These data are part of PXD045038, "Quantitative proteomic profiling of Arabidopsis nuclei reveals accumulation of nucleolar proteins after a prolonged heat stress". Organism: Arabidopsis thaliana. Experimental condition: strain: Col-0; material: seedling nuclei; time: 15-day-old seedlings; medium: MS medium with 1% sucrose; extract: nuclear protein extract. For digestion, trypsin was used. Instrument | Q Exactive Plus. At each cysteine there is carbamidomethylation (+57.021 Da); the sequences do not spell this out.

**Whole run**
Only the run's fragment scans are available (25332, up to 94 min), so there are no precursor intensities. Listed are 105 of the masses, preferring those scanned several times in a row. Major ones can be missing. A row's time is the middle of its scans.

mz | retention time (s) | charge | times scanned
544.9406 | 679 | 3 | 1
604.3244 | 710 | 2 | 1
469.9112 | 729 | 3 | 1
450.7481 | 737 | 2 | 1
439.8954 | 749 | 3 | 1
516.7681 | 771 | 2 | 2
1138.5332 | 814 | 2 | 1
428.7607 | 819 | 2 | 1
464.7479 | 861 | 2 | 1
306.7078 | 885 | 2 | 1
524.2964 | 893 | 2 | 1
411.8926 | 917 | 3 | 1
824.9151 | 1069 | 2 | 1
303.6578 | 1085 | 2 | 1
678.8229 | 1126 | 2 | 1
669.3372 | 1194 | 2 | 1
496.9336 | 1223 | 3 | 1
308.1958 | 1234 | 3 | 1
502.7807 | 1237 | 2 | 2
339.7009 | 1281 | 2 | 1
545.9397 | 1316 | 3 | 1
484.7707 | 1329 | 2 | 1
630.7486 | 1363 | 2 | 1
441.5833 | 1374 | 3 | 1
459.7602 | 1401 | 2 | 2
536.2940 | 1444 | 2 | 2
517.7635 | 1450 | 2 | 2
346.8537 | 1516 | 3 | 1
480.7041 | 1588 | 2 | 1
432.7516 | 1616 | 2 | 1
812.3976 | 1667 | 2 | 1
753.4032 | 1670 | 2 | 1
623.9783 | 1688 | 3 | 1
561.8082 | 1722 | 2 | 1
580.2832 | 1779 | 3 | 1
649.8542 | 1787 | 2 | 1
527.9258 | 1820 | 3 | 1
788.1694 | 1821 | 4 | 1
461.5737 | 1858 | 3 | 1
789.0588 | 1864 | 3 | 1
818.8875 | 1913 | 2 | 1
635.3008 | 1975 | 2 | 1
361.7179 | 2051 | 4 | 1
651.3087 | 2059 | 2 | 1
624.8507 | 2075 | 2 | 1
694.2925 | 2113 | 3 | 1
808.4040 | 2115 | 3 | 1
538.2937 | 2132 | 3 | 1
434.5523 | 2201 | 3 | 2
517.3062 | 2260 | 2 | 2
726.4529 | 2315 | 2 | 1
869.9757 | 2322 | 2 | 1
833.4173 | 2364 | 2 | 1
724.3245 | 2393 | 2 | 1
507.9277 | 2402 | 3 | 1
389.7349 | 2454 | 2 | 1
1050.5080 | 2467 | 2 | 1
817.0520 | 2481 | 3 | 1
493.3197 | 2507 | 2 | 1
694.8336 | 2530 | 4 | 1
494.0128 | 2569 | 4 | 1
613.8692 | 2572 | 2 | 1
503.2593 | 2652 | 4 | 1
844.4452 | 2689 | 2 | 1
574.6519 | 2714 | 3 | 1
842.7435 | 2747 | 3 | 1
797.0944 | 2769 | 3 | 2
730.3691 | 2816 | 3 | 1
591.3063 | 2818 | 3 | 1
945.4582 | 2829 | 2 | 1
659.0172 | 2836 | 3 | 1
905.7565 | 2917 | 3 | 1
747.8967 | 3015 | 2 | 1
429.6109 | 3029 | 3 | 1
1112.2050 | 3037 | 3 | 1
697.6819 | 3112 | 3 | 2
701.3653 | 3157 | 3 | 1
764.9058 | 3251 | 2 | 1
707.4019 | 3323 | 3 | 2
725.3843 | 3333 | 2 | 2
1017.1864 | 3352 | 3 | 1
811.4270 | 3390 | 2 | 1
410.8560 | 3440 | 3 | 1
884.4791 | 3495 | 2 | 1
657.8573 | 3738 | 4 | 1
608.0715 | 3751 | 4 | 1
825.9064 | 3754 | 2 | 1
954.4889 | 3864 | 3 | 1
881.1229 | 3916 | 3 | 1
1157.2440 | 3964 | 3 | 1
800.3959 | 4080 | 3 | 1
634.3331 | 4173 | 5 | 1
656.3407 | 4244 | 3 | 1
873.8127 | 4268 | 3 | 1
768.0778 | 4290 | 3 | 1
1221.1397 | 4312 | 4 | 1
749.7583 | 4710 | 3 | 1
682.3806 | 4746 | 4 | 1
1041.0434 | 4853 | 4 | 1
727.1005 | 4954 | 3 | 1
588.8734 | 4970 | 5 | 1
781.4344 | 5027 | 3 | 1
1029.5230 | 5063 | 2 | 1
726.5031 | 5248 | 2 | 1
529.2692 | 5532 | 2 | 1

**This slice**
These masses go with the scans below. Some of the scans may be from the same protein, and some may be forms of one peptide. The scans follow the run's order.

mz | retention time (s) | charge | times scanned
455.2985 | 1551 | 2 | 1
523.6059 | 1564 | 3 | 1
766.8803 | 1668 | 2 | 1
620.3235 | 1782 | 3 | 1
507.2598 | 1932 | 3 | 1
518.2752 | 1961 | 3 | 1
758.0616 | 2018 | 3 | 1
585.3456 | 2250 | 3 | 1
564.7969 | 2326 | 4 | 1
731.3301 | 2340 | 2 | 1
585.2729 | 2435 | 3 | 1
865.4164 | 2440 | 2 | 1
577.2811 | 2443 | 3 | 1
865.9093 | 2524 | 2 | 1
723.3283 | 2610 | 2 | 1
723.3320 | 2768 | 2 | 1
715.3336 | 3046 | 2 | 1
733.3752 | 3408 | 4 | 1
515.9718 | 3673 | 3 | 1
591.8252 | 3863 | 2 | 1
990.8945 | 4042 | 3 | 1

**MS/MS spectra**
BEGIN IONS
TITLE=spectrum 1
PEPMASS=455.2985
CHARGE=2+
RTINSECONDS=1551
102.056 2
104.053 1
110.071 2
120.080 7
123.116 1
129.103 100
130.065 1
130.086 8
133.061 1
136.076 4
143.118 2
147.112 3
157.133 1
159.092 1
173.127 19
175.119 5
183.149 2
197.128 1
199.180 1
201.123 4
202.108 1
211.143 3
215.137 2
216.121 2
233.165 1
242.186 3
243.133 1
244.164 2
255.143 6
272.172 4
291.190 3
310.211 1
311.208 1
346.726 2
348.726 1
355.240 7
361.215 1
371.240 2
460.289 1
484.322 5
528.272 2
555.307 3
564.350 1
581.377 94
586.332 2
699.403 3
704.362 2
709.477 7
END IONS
Peak assignments: no assignments
Best match: unidentified

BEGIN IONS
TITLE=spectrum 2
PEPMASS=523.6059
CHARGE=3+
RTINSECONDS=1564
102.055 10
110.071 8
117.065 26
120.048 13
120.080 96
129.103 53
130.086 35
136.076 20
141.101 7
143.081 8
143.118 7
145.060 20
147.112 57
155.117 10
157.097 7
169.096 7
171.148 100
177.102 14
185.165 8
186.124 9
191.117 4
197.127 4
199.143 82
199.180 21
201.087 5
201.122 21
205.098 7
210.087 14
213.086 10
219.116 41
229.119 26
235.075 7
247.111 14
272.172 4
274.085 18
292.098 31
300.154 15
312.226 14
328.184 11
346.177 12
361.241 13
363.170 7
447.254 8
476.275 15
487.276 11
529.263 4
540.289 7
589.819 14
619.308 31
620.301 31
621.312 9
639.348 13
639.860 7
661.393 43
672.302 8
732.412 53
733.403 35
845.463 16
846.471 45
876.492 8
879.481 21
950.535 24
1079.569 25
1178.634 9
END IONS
Peak assignments:
mz,ion
147.112,y1 +K
361.241,y3 +TL
476.275,y4 +D
661.393,y6 +GK
732.412,y7 +A
879.481,y8 +F
950.535,y9 +A
1079.569,y10 +E
540.289,y10++
1178.634,y11 +V
589.819,y11++
639.348,y12++ +V
145.060,b2 +GS
292.098,b3 +M(ox)
129.103,y1-H2O
130.086,y1-NH3
274.085,b3-H2O
672.302,b7-H2O
117.065,a2
300.154,VEA internal
328.184,VVE internal
346.177,M(ox)VV internal
102.055,immonium E
120.080,immonium F
Best match: GSM(ox)VVEAFAGKDTLK
How sure: 0.99
Protein: Protein DUF642 L-GALACTONO-1,4-LACTONE-RESPONSIVE GENE 2 (DGR2, Q94F20) (or a close relative)

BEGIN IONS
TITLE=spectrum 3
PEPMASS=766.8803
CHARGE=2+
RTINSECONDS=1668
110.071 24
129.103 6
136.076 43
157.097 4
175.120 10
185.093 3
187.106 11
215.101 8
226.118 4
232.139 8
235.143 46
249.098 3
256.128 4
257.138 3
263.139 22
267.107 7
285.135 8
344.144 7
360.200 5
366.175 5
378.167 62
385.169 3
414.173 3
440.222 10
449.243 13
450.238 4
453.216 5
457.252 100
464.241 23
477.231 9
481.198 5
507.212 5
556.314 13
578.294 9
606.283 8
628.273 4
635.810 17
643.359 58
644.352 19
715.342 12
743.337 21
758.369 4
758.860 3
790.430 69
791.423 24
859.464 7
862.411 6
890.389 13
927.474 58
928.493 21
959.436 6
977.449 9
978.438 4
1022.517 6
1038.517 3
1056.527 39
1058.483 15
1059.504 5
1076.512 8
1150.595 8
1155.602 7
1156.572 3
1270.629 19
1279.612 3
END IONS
Peak assignments:
mz,ion
175.120,y1 +R
232.139,y2 +G
360.200,y3 +Q
457.252,y4 +P
556.314,y5 +V
643.359,y6 +S
790.430,y7 +F
927.474,y8 +H
464.241,y8++
1056.527,y9 +E
1155.602,y10 +V
578.294,y10++
1270.629,y11 +D
635.810,y11++
263.139,b2 +YV
378.167,b3 +D
477.231,b4 +V
606.283,b5 +E
743.337,b6 +H
890.389,b7 +F
977.449,b8 +S
1076.512,b9 +V
440.222,y4-NH3
1038.517,y9-H2O
959.436,b8-H2O
1058.483,b9-H2O
235.143,a2
449.243,a4
715.342,a6
862.411,a7
758.369,p-NH3++
187.106,SV internal
215.101,VD internal
226.118,PQ internal
249.098,EH-H2O internal
257.138,HF-CO internal
267.107,EH internal
285.135,HF internal
344.144,DVE internal
110.071,immonium H
136.076,immonium Y
Best match: YVDVEHFSVPQGR
How sure: 0.99
Protein: Protein DUF642 L-GALACTONO-1,4-LACTONE-RESPONSIVE GENE 2 (DGR2, Q94F20) (or a close relative)

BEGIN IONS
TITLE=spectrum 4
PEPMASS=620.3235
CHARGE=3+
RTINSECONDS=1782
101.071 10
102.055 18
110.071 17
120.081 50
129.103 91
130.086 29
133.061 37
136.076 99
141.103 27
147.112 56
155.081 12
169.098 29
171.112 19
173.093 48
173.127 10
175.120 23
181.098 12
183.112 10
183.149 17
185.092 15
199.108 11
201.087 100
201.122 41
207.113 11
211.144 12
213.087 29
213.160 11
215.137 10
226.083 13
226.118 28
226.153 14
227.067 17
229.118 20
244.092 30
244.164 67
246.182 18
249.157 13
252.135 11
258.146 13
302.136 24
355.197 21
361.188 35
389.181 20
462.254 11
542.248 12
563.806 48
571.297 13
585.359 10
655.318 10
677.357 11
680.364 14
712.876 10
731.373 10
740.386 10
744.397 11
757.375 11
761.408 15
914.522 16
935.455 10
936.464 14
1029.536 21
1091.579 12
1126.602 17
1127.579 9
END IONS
Peak assignments: no assignments
Best match: no peptide assigned

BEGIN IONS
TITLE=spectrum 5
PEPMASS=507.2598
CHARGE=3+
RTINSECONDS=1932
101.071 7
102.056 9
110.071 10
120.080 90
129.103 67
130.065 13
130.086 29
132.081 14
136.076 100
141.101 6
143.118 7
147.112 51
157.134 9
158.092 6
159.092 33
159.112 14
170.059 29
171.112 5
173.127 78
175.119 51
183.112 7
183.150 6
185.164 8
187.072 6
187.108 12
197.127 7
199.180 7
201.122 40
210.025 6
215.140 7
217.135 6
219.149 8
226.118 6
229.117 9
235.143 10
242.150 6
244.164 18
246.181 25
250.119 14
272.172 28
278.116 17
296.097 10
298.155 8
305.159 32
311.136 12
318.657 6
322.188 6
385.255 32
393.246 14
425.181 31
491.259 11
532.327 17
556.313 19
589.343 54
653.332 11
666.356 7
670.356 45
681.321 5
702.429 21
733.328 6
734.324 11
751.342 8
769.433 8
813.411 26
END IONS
Peak assignments:
mz,ion
147.112,y1 +K
246.181,y2 +V
393.246,y3 +F
197.127,y3++
556.313,y4 +Y
670.356,y5 +N
769.433,y6 +V
158.092,b2++ +WK
751.342,b6
129.103,y1-H2O
130.086,y1-NH3
653.332,y5-NH3
298.155,b2-NH3
733.328,b6-H2O
734.324,b6-NH3
425.181,NYF internal
102.056,immonium E
120.080,immonium F
136.076,immonium Y
159.092,immonium W
Best match: WKGEYSVNYFVK
How sure: 0.99
Protein: Alpha/beta-Hydrolases superfamily protein (CLD1, F4KBJ3)

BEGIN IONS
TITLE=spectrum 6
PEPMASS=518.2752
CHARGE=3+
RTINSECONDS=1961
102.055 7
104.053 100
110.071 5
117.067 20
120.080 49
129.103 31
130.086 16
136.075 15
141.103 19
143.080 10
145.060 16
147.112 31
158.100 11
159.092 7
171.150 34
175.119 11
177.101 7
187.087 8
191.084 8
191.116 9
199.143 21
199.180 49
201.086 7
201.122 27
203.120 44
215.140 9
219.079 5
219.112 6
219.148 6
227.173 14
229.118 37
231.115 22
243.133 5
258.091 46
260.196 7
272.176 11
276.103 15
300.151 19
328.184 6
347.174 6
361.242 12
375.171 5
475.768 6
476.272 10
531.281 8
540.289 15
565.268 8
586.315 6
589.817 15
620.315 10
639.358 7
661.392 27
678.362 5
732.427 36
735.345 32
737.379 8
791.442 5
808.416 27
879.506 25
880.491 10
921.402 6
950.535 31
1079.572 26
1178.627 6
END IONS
Against scan 2, this peptide measures about 15.99 Da lighter. Recurring here: scan 2's y6, y7, y9, y10, y10++, y11, y11++ and y12++. Moved by the same mass: that scan's b3 to 276.103.
Peak assignments:
mz,ion
147.112,y1 +K
260.196,y2 +L
361.242,y3 +T
476.272,y4 +D
661.392,y6 +GK
732.427,y7 +A
879.506,y8 +F
950.535,y9 +A
475.768,y9++
1079.572,y10 +E
540.289,y10++
1178.627,y11 +V
589.817,y11++
639.358,y12++ +V
145.060,b2 +GS
276.103,b3 +M
375.171,b4 +V
129.103,y1-H2O
130.086,y1-NH3
531.281,y10-H2O++
258.091,b3-H2O
117.067,a2
347.174,a4
171.150,VV-CO internal
191.084,SM-CO internal
191.116,AF-CO internal
199.143,VV internal
201.086,EA internal
201.122,VE-CO internal
203.120,MV-CO internal
215.140,TL internal
219.079,SM internal
219.112,AF internal
229.118,VE internal
231.115,MV internal
328.184,VVE internal
102.055,immonium E
104.053,immonium M
120.080,immonium F
Best match: GSMVVEAFAGKDTLK
How sure: 0.99
Protein: Protein DUF642 L-GALACTONO-1,4-LACTONE-RESPONSIVE GENE 2 (DGR2, Q94F20) (or a close relative)

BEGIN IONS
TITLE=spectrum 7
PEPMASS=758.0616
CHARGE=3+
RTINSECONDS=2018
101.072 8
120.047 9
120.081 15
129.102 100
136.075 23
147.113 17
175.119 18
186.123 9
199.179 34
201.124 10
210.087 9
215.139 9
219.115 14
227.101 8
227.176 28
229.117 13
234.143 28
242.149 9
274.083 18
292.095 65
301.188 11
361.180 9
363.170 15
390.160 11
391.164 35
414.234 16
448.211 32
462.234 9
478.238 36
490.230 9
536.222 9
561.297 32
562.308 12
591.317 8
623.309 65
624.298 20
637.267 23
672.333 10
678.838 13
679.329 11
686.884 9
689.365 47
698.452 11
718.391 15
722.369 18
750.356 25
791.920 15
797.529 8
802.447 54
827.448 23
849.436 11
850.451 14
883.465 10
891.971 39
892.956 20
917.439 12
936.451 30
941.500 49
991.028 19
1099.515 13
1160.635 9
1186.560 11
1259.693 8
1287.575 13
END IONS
Compared with scan 2, the neutral mass is about 703.37 Da heavier. The peaks in common include scan 2's b3 and y1. Shifted by that mass, divided by the ion's charge: that scan's y10++ to 891.971 (y16++ here), y11++ to 941.500 (y17++ here), y12++ to 991.028 (y18++ here).
Peak assignments:
mz,ion
147.113,y1 +K
234.143,y2 +S
623.309,y5 +PYE
722.369,y6 +V
850.451,y7 +K
718.391,y13++
791.920,y14++ +F
827.448,y15++ +A
891.971,y16++ +E
941.500,y17++ +V
991.028,y18++ +V
292.095,b3 +GSM(ox)
391.164,b4 +V
490.230,b5 +V
129.102,y1-H2O
883.465,y16-NH3++
274.083,b3-H2O
363.170,a4
462.234,a5
120.081,immonium F
136.075,immonium Y
Best match: GSM(ox)VVEAFAGKDTLKVPYESK
How sure: 0.99
Protein: Protein DUF642 L-GALACTONO-1,4-LACTONE-RESPONSIVE GENE 2 (DGR2, Q94F20)

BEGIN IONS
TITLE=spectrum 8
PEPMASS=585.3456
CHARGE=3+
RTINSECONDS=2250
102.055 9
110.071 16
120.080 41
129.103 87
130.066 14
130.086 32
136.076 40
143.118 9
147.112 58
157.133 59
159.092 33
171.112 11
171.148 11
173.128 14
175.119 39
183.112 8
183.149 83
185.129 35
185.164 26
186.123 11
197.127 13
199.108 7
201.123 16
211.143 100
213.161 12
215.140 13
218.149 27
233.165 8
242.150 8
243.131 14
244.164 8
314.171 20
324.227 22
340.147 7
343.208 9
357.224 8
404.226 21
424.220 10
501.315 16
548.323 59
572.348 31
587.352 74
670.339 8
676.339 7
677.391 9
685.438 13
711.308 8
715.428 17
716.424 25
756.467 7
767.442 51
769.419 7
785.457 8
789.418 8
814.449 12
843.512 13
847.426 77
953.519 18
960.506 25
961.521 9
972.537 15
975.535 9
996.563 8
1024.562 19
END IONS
Peak assignments:
mz,ion
175.119,y1 +R
501.315,y4 +QVV
572.348,y5 +A
685.438,y6 +I
756.467,y7 +A
843.512,y8 +S
972.537,y9 +E
785.457,y15++
185.129,b2 +AI
314.171,b3 +E
157.133,a2
102.055,immonium E
Best match: AIELVAGKESAIAQVVR
How sure: 0.99
Protein: Protein DUF642 L-GALACTONO-1,4-LACTONE-RESPONSIVE GENE 2 (DGR2, Q94F20)

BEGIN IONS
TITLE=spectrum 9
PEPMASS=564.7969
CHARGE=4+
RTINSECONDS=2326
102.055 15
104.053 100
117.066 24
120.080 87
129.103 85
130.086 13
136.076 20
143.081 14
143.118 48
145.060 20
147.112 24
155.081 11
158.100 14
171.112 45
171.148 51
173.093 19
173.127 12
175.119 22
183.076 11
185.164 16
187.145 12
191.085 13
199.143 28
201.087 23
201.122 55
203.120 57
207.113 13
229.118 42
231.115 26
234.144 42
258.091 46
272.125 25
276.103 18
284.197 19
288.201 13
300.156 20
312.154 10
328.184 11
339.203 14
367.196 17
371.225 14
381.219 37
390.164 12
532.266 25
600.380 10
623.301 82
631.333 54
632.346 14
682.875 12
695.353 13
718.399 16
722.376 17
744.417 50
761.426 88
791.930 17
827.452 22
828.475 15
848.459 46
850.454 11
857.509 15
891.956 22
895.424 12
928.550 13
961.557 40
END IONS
Relative to scan 7, this peptide measures about 16.00 Da lighter. Recurring here: scan 7's y2, y5, y6, y7, y13++, y14++, y15++ and y16++.
Peak assignments:
mz,ion
147.112,y1 +K
234.144,y2 +S
623.301,y5 +PYE
312.154,y5++
722.376,y6 +V
850.454,y7 +K
682.875,y12++
718.399,y13++ +A
791.930,y14++ +F
827.452,y15++ +A
891.956,y16++ +E
145.060,b2 +GS
276.103,b3 +M
129.103,y1-H2O
130.086,y1-NH3
173.093,y3-H2O++
258.091,b3-H2O
695.353,b14-NH3++
117.066,a2
300.156,VEA internal
328.184,VVE internal
390.164,PYE internal
102.055,immonium E
104.053,immonium M
120.080,immonium F
136.076,immonium Y
Best match: GSMVVEAFAGKDTLKVPYESK
How sure: 0.99
Protein: Protein DUF642 L-GALACTONO-1,4-LACTONE-RESPONSIVE GENE 2 (DGR2, Q94F20)

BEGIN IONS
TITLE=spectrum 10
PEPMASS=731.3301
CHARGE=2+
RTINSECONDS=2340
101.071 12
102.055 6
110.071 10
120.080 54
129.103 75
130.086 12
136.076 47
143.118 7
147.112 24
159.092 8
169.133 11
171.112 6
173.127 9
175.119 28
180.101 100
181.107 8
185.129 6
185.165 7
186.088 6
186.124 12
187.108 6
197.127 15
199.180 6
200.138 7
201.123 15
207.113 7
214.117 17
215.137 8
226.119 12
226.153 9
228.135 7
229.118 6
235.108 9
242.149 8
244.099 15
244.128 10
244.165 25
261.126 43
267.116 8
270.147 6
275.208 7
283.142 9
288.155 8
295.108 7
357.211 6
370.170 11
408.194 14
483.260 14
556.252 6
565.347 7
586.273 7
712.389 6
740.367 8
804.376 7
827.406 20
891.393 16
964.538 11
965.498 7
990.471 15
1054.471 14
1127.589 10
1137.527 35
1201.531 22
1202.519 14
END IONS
Peak assignments:
mz,ion
175.119,y1 +R
556.252,y4 +YAM(ox)
804.376,y6 +TF
891.393,y7 +S
1054.471,y8 +Y
1201.531,y9 +F
261.126,b2 +IM(ox)
408.194,b3 +F
740.367,y6-CH4SO
827.406,y7-CH4SO
990.471,y8-CH4SO
1137.527,y9-CH4SO
197.127,b2-CH4SO
120.080,immonium F
136.076,immonium Y
Best match: IM(ox)FYSTFYAM(ox)R
How sure: 0.99
Protein: Protein DUF642 L-GALACTONO-1,4-LACTONE-RESPONSIVE GENE 2 (DGR2, Q94F20)

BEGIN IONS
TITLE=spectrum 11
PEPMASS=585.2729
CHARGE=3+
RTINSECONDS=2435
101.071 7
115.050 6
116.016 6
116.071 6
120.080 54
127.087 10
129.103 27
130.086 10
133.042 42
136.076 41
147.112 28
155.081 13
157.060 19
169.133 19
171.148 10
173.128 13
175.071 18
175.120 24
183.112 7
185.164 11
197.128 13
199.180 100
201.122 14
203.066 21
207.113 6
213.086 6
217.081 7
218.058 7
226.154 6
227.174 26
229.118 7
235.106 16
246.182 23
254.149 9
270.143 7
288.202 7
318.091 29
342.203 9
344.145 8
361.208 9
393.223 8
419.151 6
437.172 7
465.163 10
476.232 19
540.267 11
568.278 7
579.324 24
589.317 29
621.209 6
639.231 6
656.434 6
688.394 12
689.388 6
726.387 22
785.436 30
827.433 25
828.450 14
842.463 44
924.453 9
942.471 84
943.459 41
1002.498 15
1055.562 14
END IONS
Peak assignments:
mz,ion
147.112,y1 +K
246.182,y2 +V
361.208,y3 +D
476.232,y4 +D
589.317,y5 +I
688.394,y6 +V
785.436,y7 +P
393.223,y7++
842.463,y8 +G
1002.498,y9 +C
203.066,b2 +SD
318.091,b3 +D
465.163,b4 +F
639.231,b6 +SS
129.103,y1-H2O
130.086,y1-NH3
621.209,b6-H2O
175.071,a2
254.149,GPV internal
344.145,IDD internal
540.267,PVIDD internal
120.080,immonium F
133.042,immonium C(cam)
Best match: SDDFSSLCGPVIDDVK
How sure: 0.99
Protein: Protein DUF642 L-GALACTONO-1,4-LACTONE-RESPONSIVE GENE 2 (DGR2, Q94F20) (or a close relative)

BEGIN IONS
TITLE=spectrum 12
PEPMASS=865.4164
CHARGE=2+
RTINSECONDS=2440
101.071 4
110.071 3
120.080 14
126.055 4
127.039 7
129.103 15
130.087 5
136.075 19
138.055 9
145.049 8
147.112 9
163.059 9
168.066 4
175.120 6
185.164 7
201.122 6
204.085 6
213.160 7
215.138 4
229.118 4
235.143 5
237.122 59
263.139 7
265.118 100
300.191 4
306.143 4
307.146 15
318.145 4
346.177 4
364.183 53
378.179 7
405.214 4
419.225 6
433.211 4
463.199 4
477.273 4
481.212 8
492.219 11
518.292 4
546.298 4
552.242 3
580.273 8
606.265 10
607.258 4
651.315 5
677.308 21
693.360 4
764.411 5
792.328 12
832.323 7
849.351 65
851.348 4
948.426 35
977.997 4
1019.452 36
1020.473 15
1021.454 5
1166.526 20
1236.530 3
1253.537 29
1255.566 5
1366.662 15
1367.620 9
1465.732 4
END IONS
Peak assignments:
mz,ion
147.112,y1 +K
307.146,y2 +C
378.179,y3 +A
492.219,y4 +N
606.265,y5 +N
677.308,y6 +A
792.328,y7 +D
849.351,y8 +G
948.426,y9 +V
1019.452,y10 +A
1166.526,y11 +F
1253.537,y12 +S
1366.662,y13 +L
1465.732,y14 +V
265.118,b2 +TY
364.183,b3 +V
477.273,b4 +L
129.103,y1-H2O
130.087,y1-NH3
832.323,y8-NH3
1236.530,y12-NH3
346.177,b3-H2O
546.298,b5-H2O
693.360,b6-H2O
764.411,b7-H2O
237.122,a2
185.164,VL-CO internal
201.122,LS internal
213.160,VL internal
235.143,YV-CO internal
263.139,YV internal
300.191,VLS internal
306.143,SFA internal
405.214,SFAV internal
419.225,LSFA internal
120.080,immonium F
136.075,immonium Y
Best match: TYVLSFAVGDANNACK
How sure: 0.99
Protein: Protein DUF642 L-GALACTONO-1,4-LACTONE-RESPONSIVE GENE 2 (DGR2, Q94F20)

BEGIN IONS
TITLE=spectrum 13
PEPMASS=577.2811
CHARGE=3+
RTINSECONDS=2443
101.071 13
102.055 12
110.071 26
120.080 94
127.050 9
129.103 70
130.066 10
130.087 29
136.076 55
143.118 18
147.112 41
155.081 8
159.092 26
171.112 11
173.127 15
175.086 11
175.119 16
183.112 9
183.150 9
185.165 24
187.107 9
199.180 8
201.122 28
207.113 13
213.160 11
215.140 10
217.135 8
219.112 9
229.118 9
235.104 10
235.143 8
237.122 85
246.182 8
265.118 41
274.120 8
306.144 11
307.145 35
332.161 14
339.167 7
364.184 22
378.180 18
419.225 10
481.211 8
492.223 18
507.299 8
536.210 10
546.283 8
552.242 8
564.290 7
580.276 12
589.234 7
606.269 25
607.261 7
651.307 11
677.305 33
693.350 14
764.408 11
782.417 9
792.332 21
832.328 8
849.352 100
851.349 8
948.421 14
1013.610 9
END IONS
The same neutral mass as scan 12, in a different charge state and at about the same time. Shared peaks include that scan's y2, y3, y4, y5, y6, y7, y8 and y9.
Peak assignments:
mz,ion
147.112,y1 +K
307.145,y2 +C
378.180,y3 +A
492.223,y4 +N
606.269,y5 +N
677.305,y6 +A
792.332,y7 +D
849.352,y8 +G
948.421,y9 +V
265.118,b2 +TY
364.184,b3 +V
782.417,b7
129.103,y1-H2O
130.087,y1-NH3
589.234,y5-NH3
832.328,y8-NH3
764.408,b7-H2O
237.122,a2
143.118,AV-CO internal
171.112,AV internal
173.127,LS-CO internal
183.112,LS-H2O internal
185.165,VL-CO internal
201.122,LS internal
213.160,VL internal
219.112,FA internal
306.144,SFA internal
120.080,immonium F
136.076,immonium Y
Best match: TYVLSFAVGDANNACK
How sure: 0.99
Protein: Protein DUF642 L-GALACTONO-1,4-LACTONE-RESPONSIVE GENE 2 (DGR2, Q94F20)

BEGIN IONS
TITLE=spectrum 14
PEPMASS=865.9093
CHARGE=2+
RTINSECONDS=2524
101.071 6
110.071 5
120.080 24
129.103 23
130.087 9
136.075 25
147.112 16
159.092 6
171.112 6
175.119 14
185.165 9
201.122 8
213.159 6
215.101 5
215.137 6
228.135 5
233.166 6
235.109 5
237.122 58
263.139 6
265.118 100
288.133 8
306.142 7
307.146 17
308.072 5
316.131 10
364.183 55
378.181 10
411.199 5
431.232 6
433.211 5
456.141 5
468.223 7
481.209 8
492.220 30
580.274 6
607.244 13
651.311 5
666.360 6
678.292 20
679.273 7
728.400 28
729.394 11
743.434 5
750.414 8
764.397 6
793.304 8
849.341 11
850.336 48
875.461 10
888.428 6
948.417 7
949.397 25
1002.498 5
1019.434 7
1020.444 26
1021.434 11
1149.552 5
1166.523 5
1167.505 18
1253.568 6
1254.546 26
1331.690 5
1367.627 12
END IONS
Against scan 13, this peptide measures about 0.98 Da heavier. Recurring here: that scan's b2, b3, y1, y2, y3 and y4. Shifted by that mass: scan 13's y5 to 607.244, y6 to 678.292, y7 to 793.304, y8 to 850.336, y9 to 949.397.
Peak assignments:
mz,ion
147.112,y1 +K
307.146,y2 +C
378.181,y3 +A
492.220,y4 +N
607.244,y5 +N(deam)
678.292,y6 +A
793.304,y7 +D
850.336,y8 +G
949.397,y9 +V
1020.444,y10 +A
1167.505,y11 +F
1254.546,y12 +S
1367.627,y13 +L
265.118,b2 +TY
364.183,b3 +V
129.103,y1-H2O
130.087,y1-NH3
764.397,b7-H2O
237.122,a2
171.112,AV internal
185.165,VL-CO internal
201.122,LS internal
213.159,VL internal
228.135,AVG internal
235.109,SF internal
263.139,YV internal
288.133,SFA-H2O internal
306.142,SFA internal
120.080,immonium F
136.075,immonium Y
Best match: TYVLSFAVGDAN(deam)NACK
How sure: 0.95
Protein: Protein DUF642 L-GALACTONO-1,4-LACTONE-RESPONSIVE GENE 2 (DGR2, Q94F20)

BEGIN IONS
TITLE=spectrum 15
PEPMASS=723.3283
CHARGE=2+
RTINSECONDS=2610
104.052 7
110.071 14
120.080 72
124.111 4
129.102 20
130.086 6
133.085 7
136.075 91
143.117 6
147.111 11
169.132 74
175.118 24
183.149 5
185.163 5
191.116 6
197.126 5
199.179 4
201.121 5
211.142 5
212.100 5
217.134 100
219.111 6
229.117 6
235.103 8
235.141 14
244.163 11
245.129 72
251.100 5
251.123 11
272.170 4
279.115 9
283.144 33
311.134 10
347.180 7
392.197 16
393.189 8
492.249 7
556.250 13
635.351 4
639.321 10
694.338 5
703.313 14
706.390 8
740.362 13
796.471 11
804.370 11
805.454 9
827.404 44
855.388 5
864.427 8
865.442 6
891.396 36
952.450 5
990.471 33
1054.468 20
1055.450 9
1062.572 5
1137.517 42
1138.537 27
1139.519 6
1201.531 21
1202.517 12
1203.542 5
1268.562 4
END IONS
Against scan 10, the neutral mass is about 16.00 Da lighter. The peaks in common include scan 10's y1, y4, y6, y7, y8 and y9. Moved by the same mass: that scan's b2 to 245.129, b3 to 392.197.
Peak assignments:
mz,ion
175.118,y1 +R
393.189,y3 +AM(ox)
556.250,y4 +Y
703.313,y5 +F
804.370,y6 +T
891.396,y7 +S
1054.468,y8 +Y
1201.531,y9 +F
245.129,b2 +IM
392.197,b3 +F
639.321,y5-CH4SO
827.404,y7-CH4SO
1268.562,y10-CH4SO
217.134,a2
251.100,YS internal
279.115,MF internal
104.052,immonium M
120.080,immonium F
136.075,immonium Y
Best match: IMFYSTFYAM(ox)R
How sure: 0.90
Protein: Protein DUF642 L-GALACTONO-1,4-LACTONE-RESPONSIVE GENE 2 (DGR2, Q94F20)

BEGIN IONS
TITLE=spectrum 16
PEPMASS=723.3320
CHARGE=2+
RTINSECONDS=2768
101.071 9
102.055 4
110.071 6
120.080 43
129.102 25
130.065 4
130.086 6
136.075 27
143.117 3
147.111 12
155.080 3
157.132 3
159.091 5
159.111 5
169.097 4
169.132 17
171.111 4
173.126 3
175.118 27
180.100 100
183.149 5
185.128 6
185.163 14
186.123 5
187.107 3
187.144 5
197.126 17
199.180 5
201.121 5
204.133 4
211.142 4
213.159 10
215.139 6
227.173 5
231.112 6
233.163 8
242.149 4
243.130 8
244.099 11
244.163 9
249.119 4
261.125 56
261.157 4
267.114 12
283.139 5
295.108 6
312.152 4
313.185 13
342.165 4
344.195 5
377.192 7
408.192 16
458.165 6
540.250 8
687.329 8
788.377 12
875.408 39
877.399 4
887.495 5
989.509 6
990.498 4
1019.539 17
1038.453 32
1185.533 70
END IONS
Relative to scan 10, the neutral mass is about 16.00 Da lighter. Shared peaks include that scan's b2, b3 and y1. Moved by the same mass: that scan's y4 to 540.250, y6 to 788.377, y7 to 875.408, y8 to 1038.453, y9 to 1185.533.
Peak assignments:
mz,ion
175.118,y1 +R
377.192,y3 +AM
540.250,y4 +Y
687.329,y5 +F
788.377,y6 +T
875.408,y7 +S
1038.453,y8 +Y
1185.533,y9 +F
261.125,b2 +IM(ox)
408.192,b3 +F
197.126,b2-CH4SO
344.195,b3-CH4SO
267.114,M(ox)F-CO internal
295.108,M(ox)F internal
120.080,immonium F
136.075,immonium Y
Best match: IM(ox)FYSTFYAMR
How sure: 0.99
Protein: Protein DUF642 L-GALACTONO-1,4-LACTONE-RESPONSIVE GENE 2 (DGR2, Q94F20)

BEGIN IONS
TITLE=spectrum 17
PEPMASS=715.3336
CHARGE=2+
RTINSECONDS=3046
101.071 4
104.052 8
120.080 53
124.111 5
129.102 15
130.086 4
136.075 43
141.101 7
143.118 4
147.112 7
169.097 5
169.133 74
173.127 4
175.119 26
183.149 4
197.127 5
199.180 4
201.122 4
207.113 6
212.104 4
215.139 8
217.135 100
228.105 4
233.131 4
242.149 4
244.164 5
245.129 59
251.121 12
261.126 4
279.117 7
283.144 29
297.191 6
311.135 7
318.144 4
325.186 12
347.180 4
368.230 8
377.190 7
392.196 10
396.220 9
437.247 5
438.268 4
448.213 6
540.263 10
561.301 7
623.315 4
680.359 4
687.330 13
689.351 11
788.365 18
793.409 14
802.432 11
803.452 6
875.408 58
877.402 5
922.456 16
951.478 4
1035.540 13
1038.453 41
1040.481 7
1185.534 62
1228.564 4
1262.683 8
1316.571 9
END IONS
Against scan 15, the neutral mass is about 15.99 Da lighter. Shared peaks include scan 15's b2, b3 and y1. Moved by the same mass: that scan's y3 to 377.190, y4 to 540.263, y5 to 687.330, y6 to 788.365, y7 to 875.408.
Peak assignments:
mz,ion
175.119,y1 +R
377.190,y3 +AM
540.263,y4 +Y
687.330,y5 +F
788.365,y6 +T
875.408,y7 +S
1038.453,y8 +Y
1185.534,y9 +F
1316.571,y10 +M
245.129,b2 +IM
392.196,b3 +F
217.135,a2
251.121,MF-CO internal
279.117,MF internal
283.144,FY-CO internal
311.135,FY internal
104.052,immonium M
120.080,immonium F
136.075,immonium Y
Best match: IMFYSTFYAMR
How sure: 0.99
Protein: Protein DUF642 L-GALACTONO-1,4-LACTONE-RESPONSIVE GENE 2 (DGR2, Q94F20)

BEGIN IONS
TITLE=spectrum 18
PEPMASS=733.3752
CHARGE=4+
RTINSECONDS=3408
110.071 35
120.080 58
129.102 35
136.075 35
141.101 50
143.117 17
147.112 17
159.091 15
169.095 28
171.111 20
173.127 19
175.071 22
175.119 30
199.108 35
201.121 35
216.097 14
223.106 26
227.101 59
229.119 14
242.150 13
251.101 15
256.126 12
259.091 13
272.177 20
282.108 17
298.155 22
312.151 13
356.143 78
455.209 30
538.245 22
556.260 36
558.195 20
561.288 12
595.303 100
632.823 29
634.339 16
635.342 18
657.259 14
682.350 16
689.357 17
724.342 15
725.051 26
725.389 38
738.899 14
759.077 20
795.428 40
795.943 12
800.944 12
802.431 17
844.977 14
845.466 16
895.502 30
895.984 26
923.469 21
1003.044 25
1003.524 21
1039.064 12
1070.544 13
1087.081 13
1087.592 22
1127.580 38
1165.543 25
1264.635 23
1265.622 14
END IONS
Peak assignments:
mz,ion
175.119,y1 +R
595.303,y4 +PHW
298.155,y4++
199.108,y4+++
795.428,y6 +SI
923.469,y8 +GA
1070.544,y9 +F
1127.580,y10 +G
1264.635,y11 +H
632.823,y11++
682.350,y12++ +V
738.899,y13++ +L
844.977,y15++ +VL
895.502,y16++ +T
1003.044,y18++ +SQ
1087.081,y20++ +PA
725.051,y20+++
558.195,b5
282.108,b3-H2O
175.071,a2
141.101,PA-CO internal
169.095,PA internal
173.127,VT-CO internal
201.121,VT internal
216.097,SQ internal
227.101,PE internal
229.119,EV internal
256.126,PAS internal
259.091,EE internal
356.143,PEE internal
556.260,PEEVT internal
110.071,immonium H
120.080,immonium F
159.091,immonium W
725.389,y20+++ 13C
1087.592,y20++ 13C
Best match: DSPEEVTPASQTVLLVHGFGASIPHWR
How sure: 0.99
Protein: Alpha/beta-Hydrolases superfamily protein (CLD1, F4KBJ3)

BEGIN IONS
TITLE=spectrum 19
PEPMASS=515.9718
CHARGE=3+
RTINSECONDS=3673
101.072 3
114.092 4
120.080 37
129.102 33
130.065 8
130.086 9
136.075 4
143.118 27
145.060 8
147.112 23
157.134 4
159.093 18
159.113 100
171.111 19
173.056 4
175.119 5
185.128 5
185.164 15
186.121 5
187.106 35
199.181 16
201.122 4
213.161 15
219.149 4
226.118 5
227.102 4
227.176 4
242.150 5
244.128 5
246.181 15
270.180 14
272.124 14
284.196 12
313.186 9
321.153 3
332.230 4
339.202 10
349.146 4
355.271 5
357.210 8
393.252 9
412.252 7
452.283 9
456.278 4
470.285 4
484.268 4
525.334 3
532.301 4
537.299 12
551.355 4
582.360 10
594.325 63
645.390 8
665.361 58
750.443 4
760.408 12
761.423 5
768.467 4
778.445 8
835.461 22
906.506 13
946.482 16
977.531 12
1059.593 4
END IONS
Peak assignments:
mz,ion
147.112,y1 +K
246.181,y2 +V
393.252,y3 +F
537.299,y5 +GS
594.325,y6 +G
665.361,y7 +A
778.445,y8 +L
835.461,y9 +G
906.506,y10 +A
977.531,y11 +A
187.106,b2 +SV
357.210,b4 +IG
768.467,b9
129.102,y1-H2O
130.086,y1-NH3
761.423,y8-NH3
1059.593,y12-NH3
339.202,b4-H2O
452.283,b5-H2O
551.355,b6-H2O
750.443,b9-H2O
159.113,a2
143.118,IG-CO internal
145.060,GS internal
157.134,LA-CO internal
171.111,IG internal
185.128,LA internal
185.164,VI-CO internal
213.161,VI internal
242.150,VAA internal
270.180,VIG internal
284.196,IGL internal
313.186,AAGL internal
120.080,immonium F
Best match: SVIGLVAAGLAGGSFVK
How sure: 0.98
Protein: Oxygen-evolving enhancer protein 3-2, chloroplastic (PSBQ2, Q41932)

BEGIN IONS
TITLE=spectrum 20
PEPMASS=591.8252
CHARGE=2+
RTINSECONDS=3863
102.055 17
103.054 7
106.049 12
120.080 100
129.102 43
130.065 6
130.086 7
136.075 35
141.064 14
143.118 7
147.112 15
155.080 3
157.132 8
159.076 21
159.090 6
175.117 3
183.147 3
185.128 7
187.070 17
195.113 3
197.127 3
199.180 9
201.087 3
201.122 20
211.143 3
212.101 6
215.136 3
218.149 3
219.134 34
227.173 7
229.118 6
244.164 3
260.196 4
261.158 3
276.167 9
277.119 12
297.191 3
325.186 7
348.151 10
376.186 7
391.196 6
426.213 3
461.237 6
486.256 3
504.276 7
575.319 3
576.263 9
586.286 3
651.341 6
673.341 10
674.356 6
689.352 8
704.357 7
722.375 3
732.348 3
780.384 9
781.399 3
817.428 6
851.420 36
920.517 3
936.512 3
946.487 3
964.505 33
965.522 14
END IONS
Peak assignments:
mz,ion
106.049,y1 +S
219.134,y2 +L
276.167,b2 +FK
391.196,b3 +D
504.276,b4 +L
651.341,b5 +F
780.384,b6 +E
851.420,b7 +A
426.213,b7++
964.505,b8 +L
201.122,y2-H2O
946.487,b8-H2O
936.512,a8
157.132,AL-CO internal
185.128,AL internal
199.180,LL-CO internal
201.087,EA internal
227.173,LL internal
229.118,DL internal
261.158,LF internal
348.151,FEA internal
376.186,DLF internal
461.237,LFEA internal
102.055,immonium E
120.080,immonium F
Best match: FKDLFEALLS
How sure: 0.99
Protein: Calmodulin-like protein 12 (CML12, P25071)

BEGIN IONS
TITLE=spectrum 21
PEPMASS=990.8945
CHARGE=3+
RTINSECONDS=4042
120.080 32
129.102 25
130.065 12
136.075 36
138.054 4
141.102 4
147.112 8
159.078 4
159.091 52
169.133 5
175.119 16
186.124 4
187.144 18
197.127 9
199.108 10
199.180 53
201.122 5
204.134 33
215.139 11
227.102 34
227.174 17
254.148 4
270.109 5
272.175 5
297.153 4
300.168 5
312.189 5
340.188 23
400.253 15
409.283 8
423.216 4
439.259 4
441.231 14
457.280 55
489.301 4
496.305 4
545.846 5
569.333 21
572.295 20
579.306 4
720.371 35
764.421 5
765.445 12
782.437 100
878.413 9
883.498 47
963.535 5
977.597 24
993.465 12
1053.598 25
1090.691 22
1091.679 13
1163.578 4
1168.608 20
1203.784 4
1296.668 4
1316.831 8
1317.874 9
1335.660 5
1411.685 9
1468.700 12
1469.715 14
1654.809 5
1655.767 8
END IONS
Peak assignments:
mz,ion
147.112,y1 +K
204.134,y2 +G
400.253,y4 +PV
457.280,y5 +G
572.295,y6 +D
782.437,y8 +PL
883.498,y9 +T
1053.598,y11 +GL
1168.608,y12 +D
1296.668,y13 +Q
1411.685,y14 +D
1468.700,y15 +G
1654.809,y16 +W
227.174,b2 +LI
496.305,b9++
1203.784,b11 +LV
1316.831,b12 +L
129.102,y1-H2O
186.124,y2-H2O
764.421,y8-H2O
199.180,a2
169.133,PV-CO internal
187.144,IT-CO internal
197.127,PV internal
199.108,TP internal
215.139,IT internal
227.102,PE internal
254.148,GPV internal
270.109,DGP internal
272.175,LW-CO internal
300.168,LW internal
312.189,LTP internal
441.231,PEIT internal
579.306,PLDGPV internal
159.091,immonium W
1469.715,y15 13C
Best match: LIPEITKPVLVLWGDQDGLTPLDGPVGK
How sure: 0.95
Other candidates: LIPEITKPVVLLWGDQDGLTPLDGPVGK [0.05]
Two adjacent residues could be the other way round.
Protein: Alpha/beta-Hydrolases superfamily protein (CLD1, F4KBJ3)

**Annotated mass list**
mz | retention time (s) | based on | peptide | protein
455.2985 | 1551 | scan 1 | unlabelled | -
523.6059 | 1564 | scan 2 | GSM(ox)VVEAFAGKDTLK | DGR2 (or a close relative)
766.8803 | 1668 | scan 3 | YVDVEHFSVPQGR | DGR2 (or a close relative)
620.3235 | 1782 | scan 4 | unlabelled | -
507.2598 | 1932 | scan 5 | WKGEYSVNYFVK | CLD1
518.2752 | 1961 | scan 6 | GSMVVEAFAGKDTLK | DGR2 (or a close relative)
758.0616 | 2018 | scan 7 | GSM(ox)VVEAFAGKDTLKVPYESK | DGR2
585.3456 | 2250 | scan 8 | AIELVAGKESAIAQVVR | DGR2
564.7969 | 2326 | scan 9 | GSMVVEAFAGKDTLKVPYESK | DGR2
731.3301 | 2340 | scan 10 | IM(ox)FYSTFYAM(ox)R | DGR2
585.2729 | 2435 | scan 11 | SDDFSSLCGPVIDDVK | DGR2 (or a close relative)
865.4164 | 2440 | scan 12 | TYVLSFAVGDANNACK | DGR2
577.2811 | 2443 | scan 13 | TYVLSFAVGDANNACK | DGR2
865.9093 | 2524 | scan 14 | TYVLSFAVGDAN(deam)NACK | DGR2
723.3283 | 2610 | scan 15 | IMFYSTFYAM(ox)R | DGR2
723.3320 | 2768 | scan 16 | IM(ox)FYSTFYAMR | DGR2
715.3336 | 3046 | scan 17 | IMFYSTFYAMR | DGR2
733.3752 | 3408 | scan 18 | DSPEEVTPASQTVLLVHGFGASIPHWR | CLD1
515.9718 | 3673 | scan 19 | SVIGLVAAGLAGGSFVK | PSBQ2
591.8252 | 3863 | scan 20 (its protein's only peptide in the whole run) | FKDLFEALLS | CML12 (rests on one peptide)
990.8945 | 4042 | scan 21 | LIPEITKPVLVLWGDQDGLTPLDGPVGK | CLD1

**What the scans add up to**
- Scans 2, 3, 6, 7, 8, 9, 10, 11, 12, 13, 14, 15, 16 and 17: 7 peptides of Protein DUF642 L-GALACTONO-1,4-LACTONE-RESPONSIVE GENE 2 (DGR2, Q94F20). These scans cover residues 243-255, 257-273, 279-315 and 336-362 of its 369 residues. 3 of the peptides could also come from a close relative.
- Scans 5, 18 and 21: 3 peptides of Alpha/beta-Hydrolases superfamily protein (CLD1, F4KBJ3). These scans cover residues 69-107 and 301-328 of its 374 residues.